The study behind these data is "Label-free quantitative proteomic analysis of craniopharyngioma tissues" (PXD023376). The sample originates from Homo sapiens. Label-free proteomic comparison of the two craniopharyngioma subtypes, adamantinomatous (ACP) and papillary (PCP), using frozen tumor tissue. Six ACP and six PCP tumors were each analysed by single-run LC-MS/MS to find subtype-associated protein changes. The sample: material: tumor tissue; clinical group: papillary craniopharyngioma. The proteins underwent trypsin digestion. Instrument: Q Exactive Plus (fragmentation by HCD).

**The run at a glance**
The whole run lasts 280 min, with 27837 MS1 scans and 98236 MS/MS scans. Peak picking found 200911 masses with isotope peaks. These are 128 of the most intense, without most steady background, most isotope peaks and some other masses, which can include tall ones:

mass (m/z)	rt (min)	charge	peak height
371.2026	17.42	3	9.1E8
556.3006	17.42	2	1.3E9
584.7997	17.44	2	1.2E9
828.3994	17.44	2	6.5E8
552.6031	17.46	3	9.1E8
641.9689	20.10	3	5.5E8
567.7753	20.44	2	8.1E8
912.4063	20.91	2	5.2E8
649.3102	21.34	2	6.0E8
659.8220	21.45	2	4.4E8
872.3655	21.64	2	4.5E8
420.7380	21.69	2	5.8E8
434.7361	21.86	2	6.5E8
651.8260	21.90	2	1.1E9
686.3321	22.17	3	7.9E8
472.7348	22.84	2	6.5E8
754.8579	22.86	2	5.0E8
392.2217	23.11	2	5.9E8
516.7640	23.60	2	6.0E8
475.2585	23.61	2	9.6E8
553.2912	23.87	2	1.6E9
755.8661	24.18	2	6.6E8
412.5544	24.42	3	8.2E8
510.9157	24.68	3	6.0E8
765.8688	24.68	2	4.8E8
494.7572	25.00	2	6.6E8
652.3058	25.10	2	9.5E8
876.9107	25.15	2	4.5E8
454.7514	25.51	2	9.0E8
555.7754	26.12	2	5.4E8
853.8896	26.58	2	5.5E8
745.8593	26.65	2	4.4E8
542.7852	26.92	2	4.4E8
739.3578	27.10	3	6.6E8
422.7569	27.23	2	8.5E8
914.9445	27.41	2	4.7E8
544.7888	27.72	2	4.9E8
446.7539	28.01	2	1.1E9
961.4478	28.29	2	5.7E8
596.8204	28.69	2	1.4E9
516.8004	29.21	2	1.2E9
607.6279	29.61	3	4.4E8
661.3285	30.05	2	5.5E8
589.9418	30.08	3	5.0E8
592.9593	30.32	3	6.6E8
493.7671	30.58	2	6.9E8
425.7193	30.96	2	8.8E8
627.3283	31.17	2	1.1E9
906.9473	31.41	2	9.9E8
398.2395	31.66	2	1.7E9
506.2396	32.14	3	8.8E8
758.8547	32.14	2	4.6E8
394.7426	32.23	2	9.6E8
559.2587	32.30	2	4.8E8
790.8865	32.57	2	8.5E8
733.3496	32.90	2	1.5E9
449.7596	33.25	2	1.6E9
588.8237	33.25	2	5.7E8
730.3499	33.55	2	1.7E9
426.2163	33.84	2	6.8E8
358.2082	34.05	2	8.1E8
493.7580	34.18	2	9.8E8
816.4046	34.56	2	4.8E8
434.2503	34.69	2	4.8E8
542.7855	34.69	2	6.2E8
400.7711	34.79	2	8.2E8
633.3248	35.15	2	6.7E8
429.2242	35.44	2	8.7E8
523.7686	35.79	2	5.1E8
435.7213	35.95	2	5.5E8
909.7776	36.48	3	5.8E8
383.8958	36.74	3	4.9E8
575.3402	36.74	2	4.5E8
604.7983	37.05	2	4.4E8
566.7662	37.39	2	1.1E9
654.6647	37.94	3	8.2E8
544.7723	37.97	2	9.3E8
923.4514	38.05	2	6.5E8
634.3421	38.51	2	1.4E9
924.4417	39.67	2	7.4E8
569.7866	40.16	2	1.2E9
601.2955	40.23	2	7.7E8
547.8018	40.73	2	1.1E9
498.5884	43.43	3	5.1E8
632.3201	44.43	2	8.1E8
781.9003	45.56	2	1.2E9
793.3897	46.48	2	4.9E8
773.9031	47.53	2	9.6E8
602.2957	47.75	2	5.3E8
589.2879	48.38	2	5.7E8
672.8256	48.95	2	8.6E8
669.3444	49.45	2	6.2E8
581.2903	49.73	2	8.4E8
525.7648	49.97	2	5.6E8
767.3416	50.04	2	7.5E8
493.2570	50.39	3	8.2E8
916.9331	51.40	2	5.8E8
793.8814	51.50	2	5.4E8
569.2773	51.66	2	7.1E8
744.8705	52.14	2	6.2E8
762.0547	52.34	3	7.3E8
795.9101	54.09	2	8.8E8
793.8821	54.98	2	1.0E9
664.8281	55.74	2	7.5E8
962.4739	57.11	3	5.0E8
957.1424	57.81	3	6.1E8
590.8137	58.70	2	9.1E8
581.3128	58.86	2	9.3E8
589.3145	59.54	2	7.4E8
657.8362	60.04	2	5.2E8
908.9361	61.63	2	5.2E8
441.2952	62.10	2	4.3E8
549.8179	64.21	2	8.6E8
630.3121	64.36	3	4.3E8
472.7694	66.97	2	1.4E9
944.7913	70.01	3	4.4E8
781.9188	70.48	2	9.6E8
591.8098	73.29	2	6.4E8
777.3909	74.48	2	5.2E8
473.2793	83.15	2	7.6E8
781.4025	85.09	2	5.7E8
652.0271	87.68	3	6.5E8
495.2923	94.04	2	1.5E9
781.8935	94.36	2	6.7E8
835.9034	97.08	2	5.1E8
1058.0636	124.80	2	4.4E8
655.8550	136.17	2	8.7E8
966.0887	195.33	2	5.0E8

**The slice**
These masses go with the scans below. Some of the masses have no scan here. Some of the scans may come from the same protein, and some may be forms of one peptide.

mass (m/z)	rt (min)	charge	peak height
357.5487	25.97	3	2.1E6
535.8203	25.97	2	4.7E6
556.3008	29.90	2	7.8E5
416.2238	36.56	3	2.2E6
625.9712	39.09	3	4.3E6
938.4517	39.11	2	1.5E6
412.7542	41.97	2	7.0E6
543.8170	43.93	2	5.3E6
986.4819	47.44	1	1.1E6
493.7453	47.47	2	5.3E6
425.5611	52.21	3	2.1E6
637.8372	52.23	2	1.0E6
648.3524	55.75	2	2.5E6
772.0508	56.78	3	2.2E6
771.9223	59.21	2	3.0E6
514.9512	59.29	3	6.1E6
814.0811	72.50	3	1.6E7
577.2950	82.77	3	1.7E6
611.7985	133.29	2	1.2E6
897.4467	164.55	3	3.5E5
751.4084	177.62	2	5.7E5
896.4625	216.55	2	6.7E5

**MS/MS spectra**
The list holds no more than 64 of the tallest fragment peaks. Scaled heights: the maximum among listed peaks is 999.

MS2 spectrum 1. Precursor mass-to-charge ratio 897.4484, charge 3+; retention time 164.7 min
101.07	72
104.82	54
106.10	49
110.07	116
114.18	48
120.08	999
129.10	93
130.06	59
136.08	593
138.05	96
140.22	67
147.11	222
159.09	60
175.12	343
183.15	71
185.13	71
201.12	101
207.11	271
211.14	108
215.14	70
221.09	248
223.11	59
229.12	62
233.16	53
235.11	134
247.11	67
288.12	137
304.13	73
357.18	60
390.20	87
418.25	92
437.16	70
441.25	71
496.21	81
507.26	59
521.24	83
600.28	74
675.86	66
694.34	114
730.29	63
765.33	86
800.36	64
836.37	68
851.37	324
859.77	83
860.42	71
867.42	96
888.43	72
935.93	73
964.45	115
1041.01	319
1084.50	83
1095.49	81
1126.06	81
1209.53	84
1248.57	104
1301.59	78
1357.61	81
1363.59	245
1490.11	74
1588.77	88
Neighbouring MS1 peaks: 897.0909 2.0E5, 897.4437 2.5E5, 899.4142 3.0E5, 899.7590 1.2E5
Fragment annotation: -
Candidates: no peptide assigned

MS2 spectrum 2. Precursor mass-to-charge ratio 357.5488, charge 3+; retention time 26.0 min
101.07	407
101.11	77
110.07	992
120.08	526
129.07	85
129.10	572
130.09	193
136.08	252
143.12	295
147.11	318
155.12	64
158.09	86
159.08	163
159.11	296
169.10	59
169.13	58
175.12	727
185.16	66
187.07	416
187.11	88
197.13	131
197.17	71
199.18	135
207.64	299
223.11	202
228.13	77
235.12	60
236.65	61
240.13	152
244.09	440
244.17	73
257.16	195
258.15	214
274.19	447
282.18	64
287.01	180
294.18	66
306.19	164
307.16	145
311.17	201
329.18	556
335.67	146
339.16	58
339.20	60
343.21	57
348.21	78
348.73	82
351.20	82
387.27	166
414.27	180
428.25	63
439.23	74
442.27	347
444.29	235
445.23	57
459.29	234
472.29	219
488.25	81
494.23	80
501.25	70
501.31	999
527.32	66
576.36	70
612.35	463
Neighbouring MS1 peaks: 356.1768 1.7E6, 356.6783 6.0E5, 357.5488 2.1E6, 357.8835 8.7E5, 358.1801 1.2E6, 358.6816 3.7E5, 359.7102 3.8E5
Fragment annotation: 501.31 [y5+] | 175.12 [y1+] | 329.18 [b3+] | 612.35 [y6-NH3+] | 274.19 [y2+] | 101.07 [imm(Q)] | 442.27 [b4+] | 444.29 [y4+] | 258.15 [b2+] | 311.17 [b3-H2O+] | 257.16 [y2-NH3+] | 414.27 [a4+] | 387.27 [y3+] | 240.13 [b2-H2O+] | 158.09 [y1-NH3+] | 101.11 [a1+] | 228.13 [internal GGI]
Candidates:
- KEAIQGGIVR - near certain, 99%
Source protein: Platelet endothelial cell adhesion molecule (PECAM1, P16284)

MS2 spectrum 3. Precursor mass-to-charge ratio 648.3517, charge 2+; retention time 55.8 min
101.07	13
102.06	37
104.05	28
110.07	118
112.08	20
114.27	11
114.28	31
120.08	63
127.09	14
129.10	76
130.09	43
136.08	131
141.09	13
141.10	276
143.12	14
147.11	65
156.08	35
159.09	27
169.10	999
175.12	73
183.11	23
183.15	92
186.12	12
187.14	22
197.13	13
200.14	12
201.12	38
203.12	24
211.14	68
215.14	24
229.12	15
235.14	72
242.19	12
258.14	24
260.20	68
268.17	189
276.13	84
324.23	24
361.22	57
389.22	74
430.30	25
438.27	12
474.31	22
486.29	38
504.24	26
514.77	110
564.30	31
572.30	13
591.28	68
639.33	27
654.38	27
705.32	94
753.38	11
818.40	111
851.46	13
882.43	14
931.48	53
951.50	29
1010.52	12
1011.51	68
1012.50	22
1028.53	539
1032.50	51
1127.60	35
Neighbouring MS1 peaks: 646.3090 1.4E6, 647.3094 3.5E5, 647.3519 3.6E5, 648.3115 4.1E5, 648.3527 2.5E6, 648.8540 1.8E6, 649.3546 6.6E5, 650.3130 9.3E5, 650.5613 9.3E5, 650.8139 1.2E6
Fragment annotation: 169.10 [b2+] | 1028.53 [y9+] | 141.10 [a2+] | 268.17 [b3+] | 818.40 [y7+] | 514.77 [y9++] | 705.32 [y6+] | 183.15 [internal PL-CO] | 129.10 [y1-H2O+] | 211.14 [internal PL] | 591.28 [y5+] | 1011.51 [y9-NH3+] | 147.11 [y1+] | 931.48 [y8+] | 130.09 [y1-NH3+] | 102.06 [imm(E)] | 1127.60 [y10+] | 564.30 [y10++] | 504.24 [y4+] | 258.14 [y2-H2O+] | 324.23 [internal PLL] | 197.13 [internal VP] | 1010.52 [y9-H2O+] | 438.27 [internal PLLN]
Candidates:
- PAVPLLNSNNEK - near certain, 99%
Source protein: Platelet endothelial cell adhesion molecule (PECAM1, P16284)

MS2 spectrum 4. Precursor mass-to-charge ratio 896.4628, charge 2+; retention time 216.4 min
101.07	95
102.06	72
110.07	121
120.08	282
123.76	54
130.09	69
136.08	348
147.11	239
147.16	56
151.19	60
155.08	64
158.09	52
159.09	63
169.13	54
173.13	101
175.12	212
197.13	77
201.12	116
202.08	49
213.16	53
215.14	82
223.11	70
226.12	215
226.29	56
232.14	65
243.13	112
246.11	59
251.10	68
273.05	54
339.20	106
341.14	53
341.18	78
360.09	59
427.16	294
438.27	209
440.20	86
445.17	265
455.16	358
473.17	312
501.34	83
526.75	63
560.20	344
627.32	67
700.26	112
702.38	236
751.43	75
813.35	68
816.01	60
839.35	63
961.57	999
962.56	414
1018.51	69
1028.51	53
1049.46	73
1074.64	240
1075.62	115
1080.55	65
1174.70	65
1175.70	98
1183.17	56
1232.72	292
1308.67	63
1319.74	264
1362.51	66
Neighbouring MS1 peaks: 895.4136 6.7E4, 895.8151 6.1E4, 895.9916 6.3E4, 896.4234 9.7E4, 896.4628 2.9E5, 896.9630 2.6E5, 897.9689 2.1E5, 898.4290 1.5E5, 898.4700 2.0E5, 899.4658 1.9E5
Fragment annotation: 961.57 [y8+] | 455.16 [b4-H2O+] | 136.08 [imm(Y)] | 560.20 [b5+] | 473.17 [b4+] | 1232.72 [y11+] | 445.17 [a4+] | 1319.74 [y12+] | 1074.64 [y9+] | 147.11 [y1+] | 702.38 [internal PISYQL] | 201.12 [internal SI] | 700.26 [b7-H2O+] | 173.13 [internal SI-CO] | 1175.70 [y10+] | 101.07 [imm(Q)] | 501.34 [y4+] | 215.14 [internal TL] | 197.13 [internal TL-H2O] | 751.43 [y6+] | 102.06 [imm(E)] | 223.11 [internal SY-CO] | 130.09 [y1-NH3+] | 251.10 [internal SY] | 813.35 [b8-H2O+] | 360.09 [b3+] | 246.11 [internal SGT] | 273.05 [b2+]
Candidates:
- C(+39.99)ESISGTLPISYQLLK - likely, 75%
Source protein: Platelet endothelial cell adhesion molecule (PECAM1, P16284), if the peptide is right

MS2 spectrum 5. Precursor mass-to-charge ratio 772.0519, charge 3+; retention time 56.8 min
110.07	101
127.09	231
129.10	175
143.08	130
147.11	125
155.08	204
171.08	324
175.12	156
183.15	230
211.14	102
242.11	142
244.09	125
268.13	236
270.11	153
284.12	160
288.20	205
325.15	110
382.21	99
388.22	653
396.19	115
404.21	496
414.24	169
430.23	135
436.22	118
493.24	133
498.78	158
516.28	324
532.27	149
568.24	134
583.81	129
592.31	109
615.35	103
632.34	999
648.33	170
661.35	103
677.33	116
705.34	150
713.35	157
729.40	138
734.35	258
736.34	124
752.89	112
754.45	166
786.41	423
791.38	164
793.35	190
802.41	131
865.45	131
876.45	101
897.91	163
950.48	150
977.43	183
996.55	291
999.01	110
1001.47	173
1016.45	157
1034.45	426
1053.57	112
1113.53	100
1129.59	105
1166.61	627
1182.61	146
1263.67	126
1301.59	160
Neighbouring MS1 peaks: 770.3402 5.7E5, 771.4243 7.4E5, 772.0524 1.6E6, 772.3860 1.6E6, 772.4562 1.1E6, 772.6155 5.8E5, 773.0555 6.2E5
Fragment annotation: -
Candidates: none found

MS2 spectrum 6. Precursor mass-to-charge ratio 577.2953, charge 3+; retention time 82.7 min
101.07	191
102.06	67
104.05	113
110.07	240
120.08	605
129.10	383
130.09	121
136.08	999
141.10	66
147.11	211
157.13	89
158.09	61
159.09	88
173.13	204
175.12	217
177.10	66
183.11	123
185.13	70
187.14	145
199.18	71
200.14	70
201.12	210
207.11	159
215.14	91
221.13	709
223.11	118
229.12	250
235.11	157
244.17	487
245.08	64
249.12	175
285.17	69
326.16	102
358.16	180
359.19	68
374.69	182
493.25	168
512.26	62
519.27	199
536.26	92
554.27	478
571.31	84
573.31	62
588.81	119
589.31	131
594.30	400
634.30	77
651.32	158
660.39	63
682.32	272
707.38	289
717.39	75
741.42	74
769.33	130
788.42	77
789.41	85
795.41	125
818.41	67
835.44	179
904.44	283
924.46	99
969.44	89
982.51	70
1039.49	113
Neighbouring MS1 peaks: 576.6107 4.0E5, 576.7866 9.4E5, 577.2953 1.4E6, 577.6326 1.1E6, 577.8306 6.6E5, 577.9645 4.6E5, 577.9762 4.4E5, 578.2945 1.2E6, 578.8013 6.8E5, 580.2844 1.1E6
Fragment annotation: 120.08 [imm(F)] | 554.27 [b5+] | 594.30 [y5+] | 707.38 [y6+] | 175.12 [y1+] | 101.07 [a1+] | 374.69 [b7++] | 835.44 [y7+] | 493.25 [y4+] | 651.32 [b6+] | 588.81 [y10++] | 326.16 [b6++] | 536.26 [b5-H2O+] | 634.30 [b6-NH3+] | 982.51 [y8+] | 285.17 [b2+] | 818.41 [y7-NH3+] | 512.26 [b9++] | 158.09 [y1-NH3+]
Candidates:
- QRPGDPPFQITFNGR - near certain, 99%
Source protein: Prolyl endopeptidase FAP (FAP, Q12884)
Looks chimeric with: LDELYGTWR, charge 2, m/z 576.79; its peaks: 229.12 [b2+] | 358.16 [b3+] | 519.27 [y4+] | 795.41 [y6+] | 924.46 [y7+] | 1039.49 [y8+]

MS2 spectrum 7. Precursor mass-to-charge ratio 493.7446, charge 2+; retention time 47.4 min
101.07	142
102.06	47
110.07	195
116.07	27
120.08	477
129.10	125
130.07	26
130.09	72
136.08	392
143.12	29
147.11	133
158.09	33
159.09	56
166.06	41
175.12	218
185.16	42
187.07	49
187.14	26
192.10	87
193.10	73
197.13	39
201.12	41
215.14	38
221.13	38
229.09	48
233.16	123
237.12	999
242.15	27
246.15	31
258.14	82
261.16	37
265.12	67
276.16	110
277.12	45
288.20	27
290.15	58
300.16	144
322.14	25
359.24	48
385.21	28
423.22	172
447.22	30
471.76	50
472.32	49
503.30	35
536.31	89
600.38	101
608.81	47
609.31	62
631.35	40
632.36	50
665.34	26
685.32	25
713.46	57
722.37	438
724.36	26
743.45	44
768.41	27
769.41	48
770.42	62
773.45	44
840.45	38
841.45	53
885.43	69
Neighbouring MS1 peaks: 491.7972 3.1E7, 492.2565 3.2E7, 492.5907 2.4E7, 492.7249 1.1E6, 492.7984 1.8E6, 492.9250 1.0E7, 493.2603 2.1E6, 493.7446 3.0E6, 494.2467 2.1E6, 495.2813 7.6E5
Fragment annotation: 237.12 [a2+] | 120.08 [imm(F)] | 722.37 [y6+] | 136.08 [imm(Y)] | 423.22 [y3+] | 300.16 [internal GEI] | 147.11 [y1+] | 129.10 [y1-H2O+] | 233.16 [internal IF-CO] | 276.16 [y2+] | 536.31 [y4+] | 258.14 [y2-H2O+] | 130.09 [y1-NH3+] | 885.43 [y7+] | 265.12 [b2+] | 187.07 [internal GE] | 102.06 [imm(E)] | 277.12 [internal FE] | 261.16 [internal IF] | 447.22 [internal GEIF] | 322.14 [b3+]
Candidates:
- TYGEIFEK - near certain, 99%
Source protein: NADH dehydrogenase [ubiquinone] 1 subunit C2 (NDUFC2, O95298)

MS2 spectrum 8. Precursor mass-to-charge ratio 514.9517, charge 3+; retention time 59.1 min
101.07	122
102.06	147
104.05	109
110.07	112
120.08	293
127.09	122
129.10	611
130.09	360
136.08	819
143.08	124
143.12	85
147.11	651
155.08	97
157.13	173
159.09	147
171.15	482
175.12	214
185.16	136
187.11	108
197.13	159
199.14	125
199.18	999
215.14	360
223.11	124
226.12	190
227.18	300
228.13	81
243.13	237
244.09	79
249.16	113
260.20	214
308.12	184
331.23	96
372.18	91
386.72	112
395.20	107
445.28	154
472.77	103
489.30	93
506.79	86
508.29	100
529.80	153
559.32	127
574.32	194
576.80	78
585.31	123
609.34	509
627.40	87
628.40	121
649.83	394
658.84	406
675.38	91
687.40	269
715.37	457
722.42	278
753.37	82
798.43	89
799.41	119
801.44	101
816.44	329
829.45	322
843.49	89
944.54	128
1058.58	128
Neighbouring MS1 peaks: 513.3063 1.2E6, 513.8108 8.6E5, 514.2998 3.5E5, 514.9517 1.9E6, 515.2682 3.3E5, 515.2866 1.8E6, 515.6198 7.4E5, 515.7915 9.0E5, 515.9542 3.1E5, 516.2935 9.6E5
Fragment annotation: 199.18 [a2+] | 147.11 [y1+] | 129.10 [y1-H2O+] | 658.84 [y11++] | 649.83 [y11-H2O++] | 130.09 [y1-NH3+] | 215.14 [internal LE-CO] | 816.44 [y7+] | 227.18 [b2+] | 687.40 [y6+] | 243.13 [internal LE] | 260.20 [y2+] | 574.32 [y5+] | 445.28 [y4+] | 529.80 [y9++] | 102.06 [imm(E)] | 944.54 [y8+] | 1058.58 [y9+] | 585.31 [y10-H2O++] | 472.77 [y8++] | 331.23 [y3+] | 372.18 [internal LEE] | 798.43 [y7-H2O+] | 244.09 [internal EN]
Candidates:
- ILEENKELENALK - near certain, 99%
Source protein: Prolyl endopeptidase FAP (FAP, Q12884)

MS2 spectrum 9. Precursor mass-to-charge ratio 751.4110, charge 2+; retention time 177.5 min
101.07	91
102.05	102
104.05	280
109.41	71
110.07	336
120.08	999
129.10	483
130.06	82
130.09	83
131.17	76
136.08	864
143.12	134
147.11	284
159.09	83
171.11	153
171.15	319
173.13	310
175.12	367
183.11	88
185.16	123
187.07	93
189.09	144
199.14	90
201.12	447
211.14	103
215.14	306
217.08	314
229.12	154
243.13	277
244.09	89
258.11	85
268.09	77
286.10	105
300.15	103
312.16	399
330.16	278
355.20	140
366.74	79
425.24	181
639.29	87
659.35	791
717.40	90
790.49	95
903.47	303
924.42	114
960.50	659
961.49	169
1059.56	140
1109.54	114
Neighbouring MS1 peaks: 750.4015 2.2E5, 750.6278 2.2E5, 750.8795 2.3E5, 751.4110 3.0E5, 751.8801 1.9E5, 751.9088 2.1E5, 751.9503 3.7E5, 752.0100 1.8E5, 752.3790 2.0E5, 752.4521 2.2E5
Fragment annotation: 120.08 [imm(F)] | 659.35 [y6+] | 960.50 [y9+] | 129.10 [y1-H2O+] | 201.12 [internal LS] | 312.16 [b3-H2O+] | 173.13 [internal LS-CO] | 215.14 [a2+] | 903.47 [y8+] | 147.11 [y1+] | 104.05 [imm(M)] | 330.16 [b3+] | 243.13 [b2+] | 425.24 [b4-H2O+] | 171.11 [internal GL] | 1059.56 [y10+] | 143.12 [internal GL-CO] | 102.05 [a1+] | 183.11 [internal LS-H2O] | 130.09 [y1-NH3+]
Candidates:
- ELSLVGPFPGLNMK - very likely, 95%
Source protein: Probable serine carboxypeptidase CPVL (CPVL, Q9H3G5)

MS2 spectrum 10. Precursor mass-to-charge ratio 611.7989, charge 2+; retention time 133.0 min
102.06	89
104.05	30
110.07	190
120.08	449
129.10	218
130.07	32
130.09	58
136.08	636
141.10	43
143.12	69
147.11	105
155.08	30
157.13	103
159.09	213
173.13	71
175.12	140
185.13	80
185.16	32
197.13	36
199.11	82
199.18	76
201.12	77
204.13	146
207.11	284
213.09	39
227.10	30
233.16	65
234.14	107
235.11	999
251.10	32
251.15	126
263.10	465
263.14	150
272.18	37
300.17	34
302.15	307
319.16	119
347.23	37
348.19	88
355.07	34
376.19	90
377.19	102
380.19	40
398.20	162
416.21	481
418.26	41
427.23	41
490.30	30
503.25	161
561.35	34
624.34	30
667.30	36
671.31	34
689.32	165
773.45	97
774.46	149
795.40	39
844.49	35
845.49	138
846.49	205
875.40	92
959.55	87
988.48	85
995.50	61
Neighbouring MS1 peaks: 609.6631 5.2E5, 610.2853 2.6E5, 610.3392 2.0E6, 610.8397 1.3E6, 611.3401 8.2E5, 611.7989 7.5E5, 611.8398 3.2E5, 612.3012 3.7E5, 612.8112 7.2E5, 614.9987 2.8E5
Fragment annotation: 235.11 [b2+] | 136.08 [imm(Y)] | 416.21 [y4+] | 207.11 [a2+] | 129.10 [y1-H2O+] | 159.09 [imm(W)] | 689.32 [y6+] | 398.20 [y4-H2O+] | 503.25 [y5+] | 204.13 [y2+] | 319.16 [y3+] | 147.11 [y1+] | 157.13 [internal AL-CO] | 875.40 [y7+] | 348.19 [b3+] | 988.48 [y8+] | 185.13 [internal AL] | 130.09 [y1-NH3+] | 213.09 [internal PN(+0.98)] | 272.18 [internal LW-CO] | 671.31 [y6-H2O+] | 300.17 [internal LW]
Candidates:
- YALWWSPN(+0.98)GK - near certain, 99%
Source protein: Prolyl endopeptidase FAP (FAP, Q12884)

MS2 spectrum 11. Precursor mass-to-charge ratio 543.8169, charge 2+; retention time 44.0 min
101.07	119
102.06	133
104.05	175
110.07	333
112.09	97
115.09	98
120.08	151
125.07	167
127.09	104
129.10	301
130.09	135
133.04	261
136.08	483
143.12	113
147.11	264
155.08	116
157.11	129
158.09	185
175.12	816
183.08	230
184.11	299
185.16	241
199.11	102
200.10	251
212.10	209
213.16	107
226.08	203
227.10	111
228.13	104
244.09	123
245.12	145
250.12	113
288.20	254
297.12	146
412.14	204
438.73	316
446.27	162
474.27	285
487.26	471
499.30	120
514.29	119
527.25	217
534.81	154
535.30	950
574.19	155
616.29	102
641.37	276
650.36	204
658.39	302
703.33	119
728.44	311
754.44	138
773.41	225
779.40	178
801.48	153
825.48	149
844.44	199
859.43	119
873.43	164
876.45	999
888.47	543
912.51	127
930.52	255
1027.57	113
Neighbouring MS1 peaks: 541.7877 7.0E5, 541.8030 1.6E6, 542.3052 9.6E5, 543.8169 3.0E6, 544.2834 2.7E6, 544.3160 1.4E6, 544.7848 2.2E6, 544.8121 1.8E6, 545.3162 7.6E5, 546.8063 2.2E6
Fragment annotation: 535.30 [precursor-NH3++] | 175.12 [y1+] | 641.37 [b5+] | 930.52 [y8+] | 158.09 [y1-NH3+] | 446.27 [y4+] | 534.81 [precursor-H2O++] | 801.48 [y7+] | 825.48 [b7+] | 245.12 [y2-NH3+] | 754.44 [b6+] | 102.06 [imm(E)] | 157.11 [y1-H2O+] | 912.51 [b8+] | 112.09 [imm(R-NH3)]
Candidates:
- RELLELASR - near certain, 99%
Source protein: Vigilin (HDLBP, Q00341)

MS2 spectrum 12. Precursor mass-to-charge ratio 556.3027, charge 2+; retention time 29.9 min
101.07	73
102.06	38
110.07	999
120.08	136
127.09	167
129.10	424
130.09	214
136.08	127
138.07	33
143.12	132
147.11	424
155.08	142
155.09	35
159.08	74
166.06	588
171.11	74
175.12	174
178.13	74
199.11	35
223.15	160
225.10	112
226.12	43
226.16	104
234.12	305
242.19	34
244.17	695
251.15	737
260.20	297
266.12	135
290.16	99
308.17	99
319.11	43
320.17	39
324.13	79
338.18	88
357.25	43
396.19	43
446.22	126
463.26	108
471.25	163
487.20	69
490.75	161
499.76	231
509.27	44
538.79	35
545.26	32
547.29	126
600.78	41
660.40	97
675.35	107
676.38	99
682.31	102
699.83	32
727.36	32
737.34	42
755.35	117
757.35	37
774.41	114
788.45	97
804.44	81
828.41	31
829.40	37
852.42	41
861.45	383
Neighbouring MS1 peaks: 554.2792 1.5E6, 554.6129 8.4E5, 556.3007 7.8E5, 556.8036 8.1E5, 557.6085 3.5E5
Fragment annotation: 110.07 [imm(H)] | 251.15 [b2+] | 244.17 [y2+] | 129.10 [y1-H2O+] | 147.11 [y1+] | 861.45 [y8+] | 499.76 [y9++] | 130.09 [y1-NH3+] | 490.75 [y9-H2O++] | 223.15 [a2+] | 547.29 [precursor-H2O++] | 755.35 [b7+] | 774.41 [y7+] | 225.10 [internal HS] | 675.35 [y6+] | 226.16 [y2-H2O+] | 338.18 [b3+] | 159.08 [internal TG] | 319.11 [internal TGC(+57.02)] | 357.25 [y3+] | 737.34 [b7-H2O+] | 320.17 [b3-H2O+] | 727.36 [a7+]
Candidates:
- IHSVTGC(+57.02)IPK - near certain, 99%
Source protein: Toll-like receptor 2 (TLR2, O60603)

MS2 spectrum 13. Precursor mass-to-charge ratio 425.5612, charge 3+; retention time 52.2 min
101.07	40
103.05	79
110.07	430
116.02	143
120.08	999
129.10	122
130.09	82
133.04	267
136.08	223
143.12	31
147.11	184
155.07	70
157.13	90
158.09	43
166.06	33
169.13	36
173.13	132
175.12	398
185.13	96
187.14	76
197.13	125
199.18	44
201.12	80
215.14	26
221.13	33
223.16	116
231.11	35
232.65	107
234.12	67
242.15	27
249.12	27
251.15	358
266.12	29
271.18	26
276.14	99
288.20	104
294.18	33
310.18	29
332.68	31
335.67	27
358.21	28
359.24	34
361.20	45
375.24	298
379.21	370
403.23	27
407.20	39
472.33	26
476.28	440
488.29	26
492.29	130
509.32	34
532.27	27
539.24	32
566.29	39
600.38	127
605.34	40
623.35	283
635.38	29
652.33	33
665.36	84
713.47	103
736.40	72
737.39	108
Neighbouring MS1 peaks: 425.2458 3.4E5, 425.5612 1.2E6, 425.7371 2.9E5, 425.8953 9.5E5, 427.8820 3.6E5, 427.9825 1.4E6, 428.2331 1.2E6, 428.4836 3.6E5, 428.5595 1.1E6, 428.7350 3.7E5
Fragment annotation: 120.08 [imm(F)] | 476.28 [y4+] | 110.07 [imm(H)] | 175.12 [y1+] | 379.21 [b3+] | 251.15 [b2+] | 375.24 [y3+] | 623.35 [y5+] | 133.04 [imm(C(cam))] | 173.13 [internal SL-CO] | 492.29 [b4+] | 223.16 [a2+] | 288.20 [y2+] | 201.12 [internal SL] | 361.20 [b3-H2O+] | 158.09 [y1-NH3+] | 605.34 [y5-H2O+] | 101.07 [imm(Q)] | 231.11 [internal FT-H2O] | 652.33 [b5+] | 221.13 [internal FT-CO] | 539.24 [internal HQLC(+57.02)] | 266.12 [internal HQ] | 358.21 [y3-NH3+] | 242.15 [internal QL] | 249.12 [internal FT] | 271.18 [y2-NH3+]
Candidates:
- IHQLC(+57.02)FTSLR - near certain, 99%
Source protein: Microfibrillar-associated protein 5 (MFAP5, Q13361)

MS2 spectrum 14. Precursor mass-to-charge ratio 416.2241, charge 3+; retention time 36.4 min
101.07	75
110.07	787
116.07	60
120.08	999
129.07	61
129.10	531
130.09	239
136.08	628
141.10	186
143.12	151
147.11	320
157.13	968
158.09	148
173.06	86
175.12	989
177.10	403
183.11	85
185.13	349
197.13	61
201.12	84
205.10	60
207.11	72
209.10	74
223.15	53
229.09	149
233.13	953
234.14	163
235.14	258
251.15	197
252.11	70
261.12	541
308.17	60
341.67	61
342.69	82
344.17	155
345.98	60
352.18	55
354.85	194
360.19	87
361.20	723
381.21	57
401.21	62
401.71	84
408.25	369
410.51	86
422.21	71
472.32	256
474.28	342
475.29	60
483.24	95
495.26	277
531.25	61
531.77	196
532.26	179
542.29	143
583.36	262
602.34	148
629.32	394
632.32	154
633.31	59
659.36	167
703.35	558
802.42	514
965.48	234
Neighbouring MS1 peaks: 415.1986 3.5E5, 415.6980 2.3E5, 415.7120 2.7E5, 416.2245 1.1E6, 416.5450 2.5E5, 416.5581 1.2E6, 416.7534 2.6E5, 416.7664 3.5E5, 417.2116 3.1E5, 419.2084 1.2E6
Fragment annotation: 120.08 [imm(F)] | 157.13 [a2+] | 233.13 [internal PY-CO] | 110.07 [imm(H)] | 136.08 [imm(Y)] | 703.35 [y6+] | 261.12 [internal PY] | 129.10 [y1-H2O+] | 802.42 [y7+] | 185.13 [b2+] | 147.11 [y1+] | 495.26 [y4+] | 130.09 [y1-NH3+] | 965.48 [y8+] | 531.77 [y9++] | 354.85 [y9+++] | 234.14 [y2+] | 632.32 [y5+] | 483.24 [y8++] | 360.19 [internal PYV] | 401.71 [y7++] | 209.10 [internal AH] | 422.21 [internal VAHN] | 252.11 [internal HN] | 308.17 [internal VAH] | 381.21 [y3+] | 352.18 [y6++]
Candidates:
- IAPYVAHNFSK - near certain, 99%
Source protein: Pyruvate carboxylase, mitochondrial (PC, P11498)

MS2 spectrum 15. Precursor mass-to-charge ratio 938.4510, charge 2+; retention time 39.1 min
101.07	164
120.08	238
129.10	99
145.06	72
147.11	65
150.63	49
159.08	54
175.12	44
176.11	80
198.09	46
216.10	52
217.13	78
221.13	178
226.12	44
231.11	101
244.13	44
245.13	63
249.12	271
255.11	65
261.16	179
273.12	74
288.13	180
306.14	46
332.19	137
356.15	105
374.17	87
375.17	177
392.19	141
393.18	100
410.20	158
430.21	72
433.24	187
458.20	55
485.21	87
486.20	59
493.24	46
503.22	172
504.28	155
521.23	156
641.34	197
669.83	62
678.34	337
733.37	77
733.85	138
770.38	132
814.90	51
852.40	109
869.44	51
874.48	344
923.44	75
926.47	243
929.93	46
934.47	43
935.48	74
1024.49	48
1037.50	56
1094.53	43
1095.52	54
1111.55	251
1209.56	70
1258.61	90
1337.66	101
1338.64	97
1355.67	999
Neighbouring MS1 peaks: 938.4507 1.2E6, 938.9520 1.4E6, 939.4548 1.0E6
Fragment annotation: 1355.67 [y13+] | 678.34 [y13++] | 249.12 [b2+] | 1111.55 [y11+] | 926.47 [y9+] | 120.08 [imm(F)] | 641.34 [y6+] | 433.24 [y4+] | 288.13 [b3-H2O+] | 261.16 [y2+] | 221.13 [a2+] | 375.17 [b4-H2O+] | 503.22 [b5-H2O+] | 101.07 [imm(Q)] | 521.23 [b5+] | 504.28 [y5+] | 733.85 [y14-NH3++] | 332.19 [y3+] | 770.38 [y7+] | 1337.66 [y13-H2O+] | 231.11 [b2-H2O+] | 393.18 [b4+] | 129.10 [y1-H2O+] | 1338.64 [y13-NH3+] | 1258.61 [y12+] | 374.17 [internal TGSQ] | 217.13 [internal PF-CO] | 273.12 [internal GSQ] | 430.21 [internal QPFG] | 145.06 [internal GS] | 147.11 [y1+] | 255.11 [internal GSQ-H2O] | 245.13 [internal PF] | 669.83 [y13-NH3++] | 1037.50 [y10-NH3+] | 1095.52 [y11-NH3+ M+1] | 159.08 [internal TG] | 216.10 [internal SQ] | 869.44 [y8+] | 306.14 [b3+] | 493.24 [a5+] | 198.09 [internal SQ-H2O] | 929.93 [precursor-NH3++] | 226.12 [internal QP] | 244.13 [y2-NH3+] | 1094.53 [y11-NH3+]
Candidates:
- FTGSQPFGQGVEHATANK - near certain, 99%
Source protein: Thrombospondin-1 (THBS1, P07996)

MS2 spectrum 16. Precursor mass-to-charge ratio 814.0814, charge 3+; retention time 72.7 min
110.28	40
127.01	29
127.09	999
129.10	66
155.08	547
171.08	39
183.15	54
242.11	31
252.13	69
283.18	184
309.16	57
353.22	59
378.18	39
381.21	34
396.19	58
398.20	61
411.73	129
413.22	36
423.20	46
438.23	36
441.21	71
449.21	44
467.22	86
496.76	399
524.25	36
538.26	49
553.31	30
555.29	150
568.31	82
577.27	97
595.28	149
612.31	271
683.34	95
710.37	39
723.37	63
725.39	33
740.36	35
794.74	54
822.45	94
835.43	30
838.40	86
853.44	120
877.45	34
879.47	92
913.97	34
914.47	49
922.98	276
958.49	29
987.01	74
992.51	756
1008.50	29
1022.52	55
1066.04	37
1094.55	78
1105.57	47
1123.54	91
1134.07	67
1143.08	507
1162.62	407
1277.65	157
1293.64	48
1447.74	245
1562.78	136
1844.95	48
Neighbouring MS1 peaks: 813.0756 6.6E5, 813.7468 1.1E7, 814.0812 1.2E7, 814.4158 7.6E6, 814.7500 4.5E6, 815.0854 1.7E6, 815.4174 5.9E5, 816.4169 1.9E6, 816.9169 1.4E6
Fragment annotation: -
Candidates: unassigned

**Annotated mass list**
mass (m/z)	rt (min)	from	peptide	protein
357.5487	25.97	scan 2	KEAIQGGIVR	PECAM1
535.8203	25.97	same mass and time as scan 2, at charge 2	KEAIQGGIVR	PECAM1
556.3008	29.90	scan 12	IHSVTGC(+57.02)IPK	TLR2
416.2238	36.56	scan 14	IAPYVAHNFSK	PC
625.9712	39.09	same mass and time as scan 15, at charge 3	FTGSQPFGQGVEHATANK	THBS1
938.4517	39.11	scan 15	FTGSQPFGQGVEHATANK	THBS1
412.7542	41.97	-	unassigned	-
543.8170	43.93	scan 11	RELLELASR	HDLBP
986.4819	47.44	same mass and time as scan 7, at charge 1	TYGEIFEK	NDUFC2
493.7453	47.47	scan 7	TYGEIFEK	NDUFC2
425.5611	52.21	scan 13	IHQLC(+57.02)FTSLR	MFAP5
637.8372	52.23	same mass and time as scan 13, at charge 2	IHQLC(+57.02)FTSLR	MFAP5
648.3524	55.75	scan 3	PAVPLLNSNNEK	PECAM1
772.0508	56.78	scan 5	unassigned	-
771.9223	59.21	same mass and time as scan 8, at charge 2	ILEENKELENALK	FAP
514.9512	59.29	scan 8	ILEENKELENALK	FAP
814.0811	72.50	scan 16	unassigned	-
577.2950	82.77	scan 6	QRPGDPPFQITFNGR	FAP
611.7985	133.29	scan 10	YALWWSPN(+0.98)GK	FAP
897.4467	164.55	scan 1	unassigned	-
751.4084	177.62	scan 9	ELSLVGPFPGLNMK	CPVL
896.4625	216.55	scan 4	C(+39.99)ESISGTLPISYQLLK (uncertain)	PECAM1, if the peptide is right

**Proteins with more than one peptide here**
- Scans 2 and 3: 2 peptides of Platelet endothelial cell adhesion molecule (PECAM1, P16284). These scans cover residues 140-149 and 640-651 of its 738 residues. Scan 4 may belong here too.
- Scans 6, 8 and 10: 3 peptides of Prolyl endopeptidase FAP (FAP, Q12884). These scans cover residues 174-188, 210-219 and 487-499 of its 760 residues.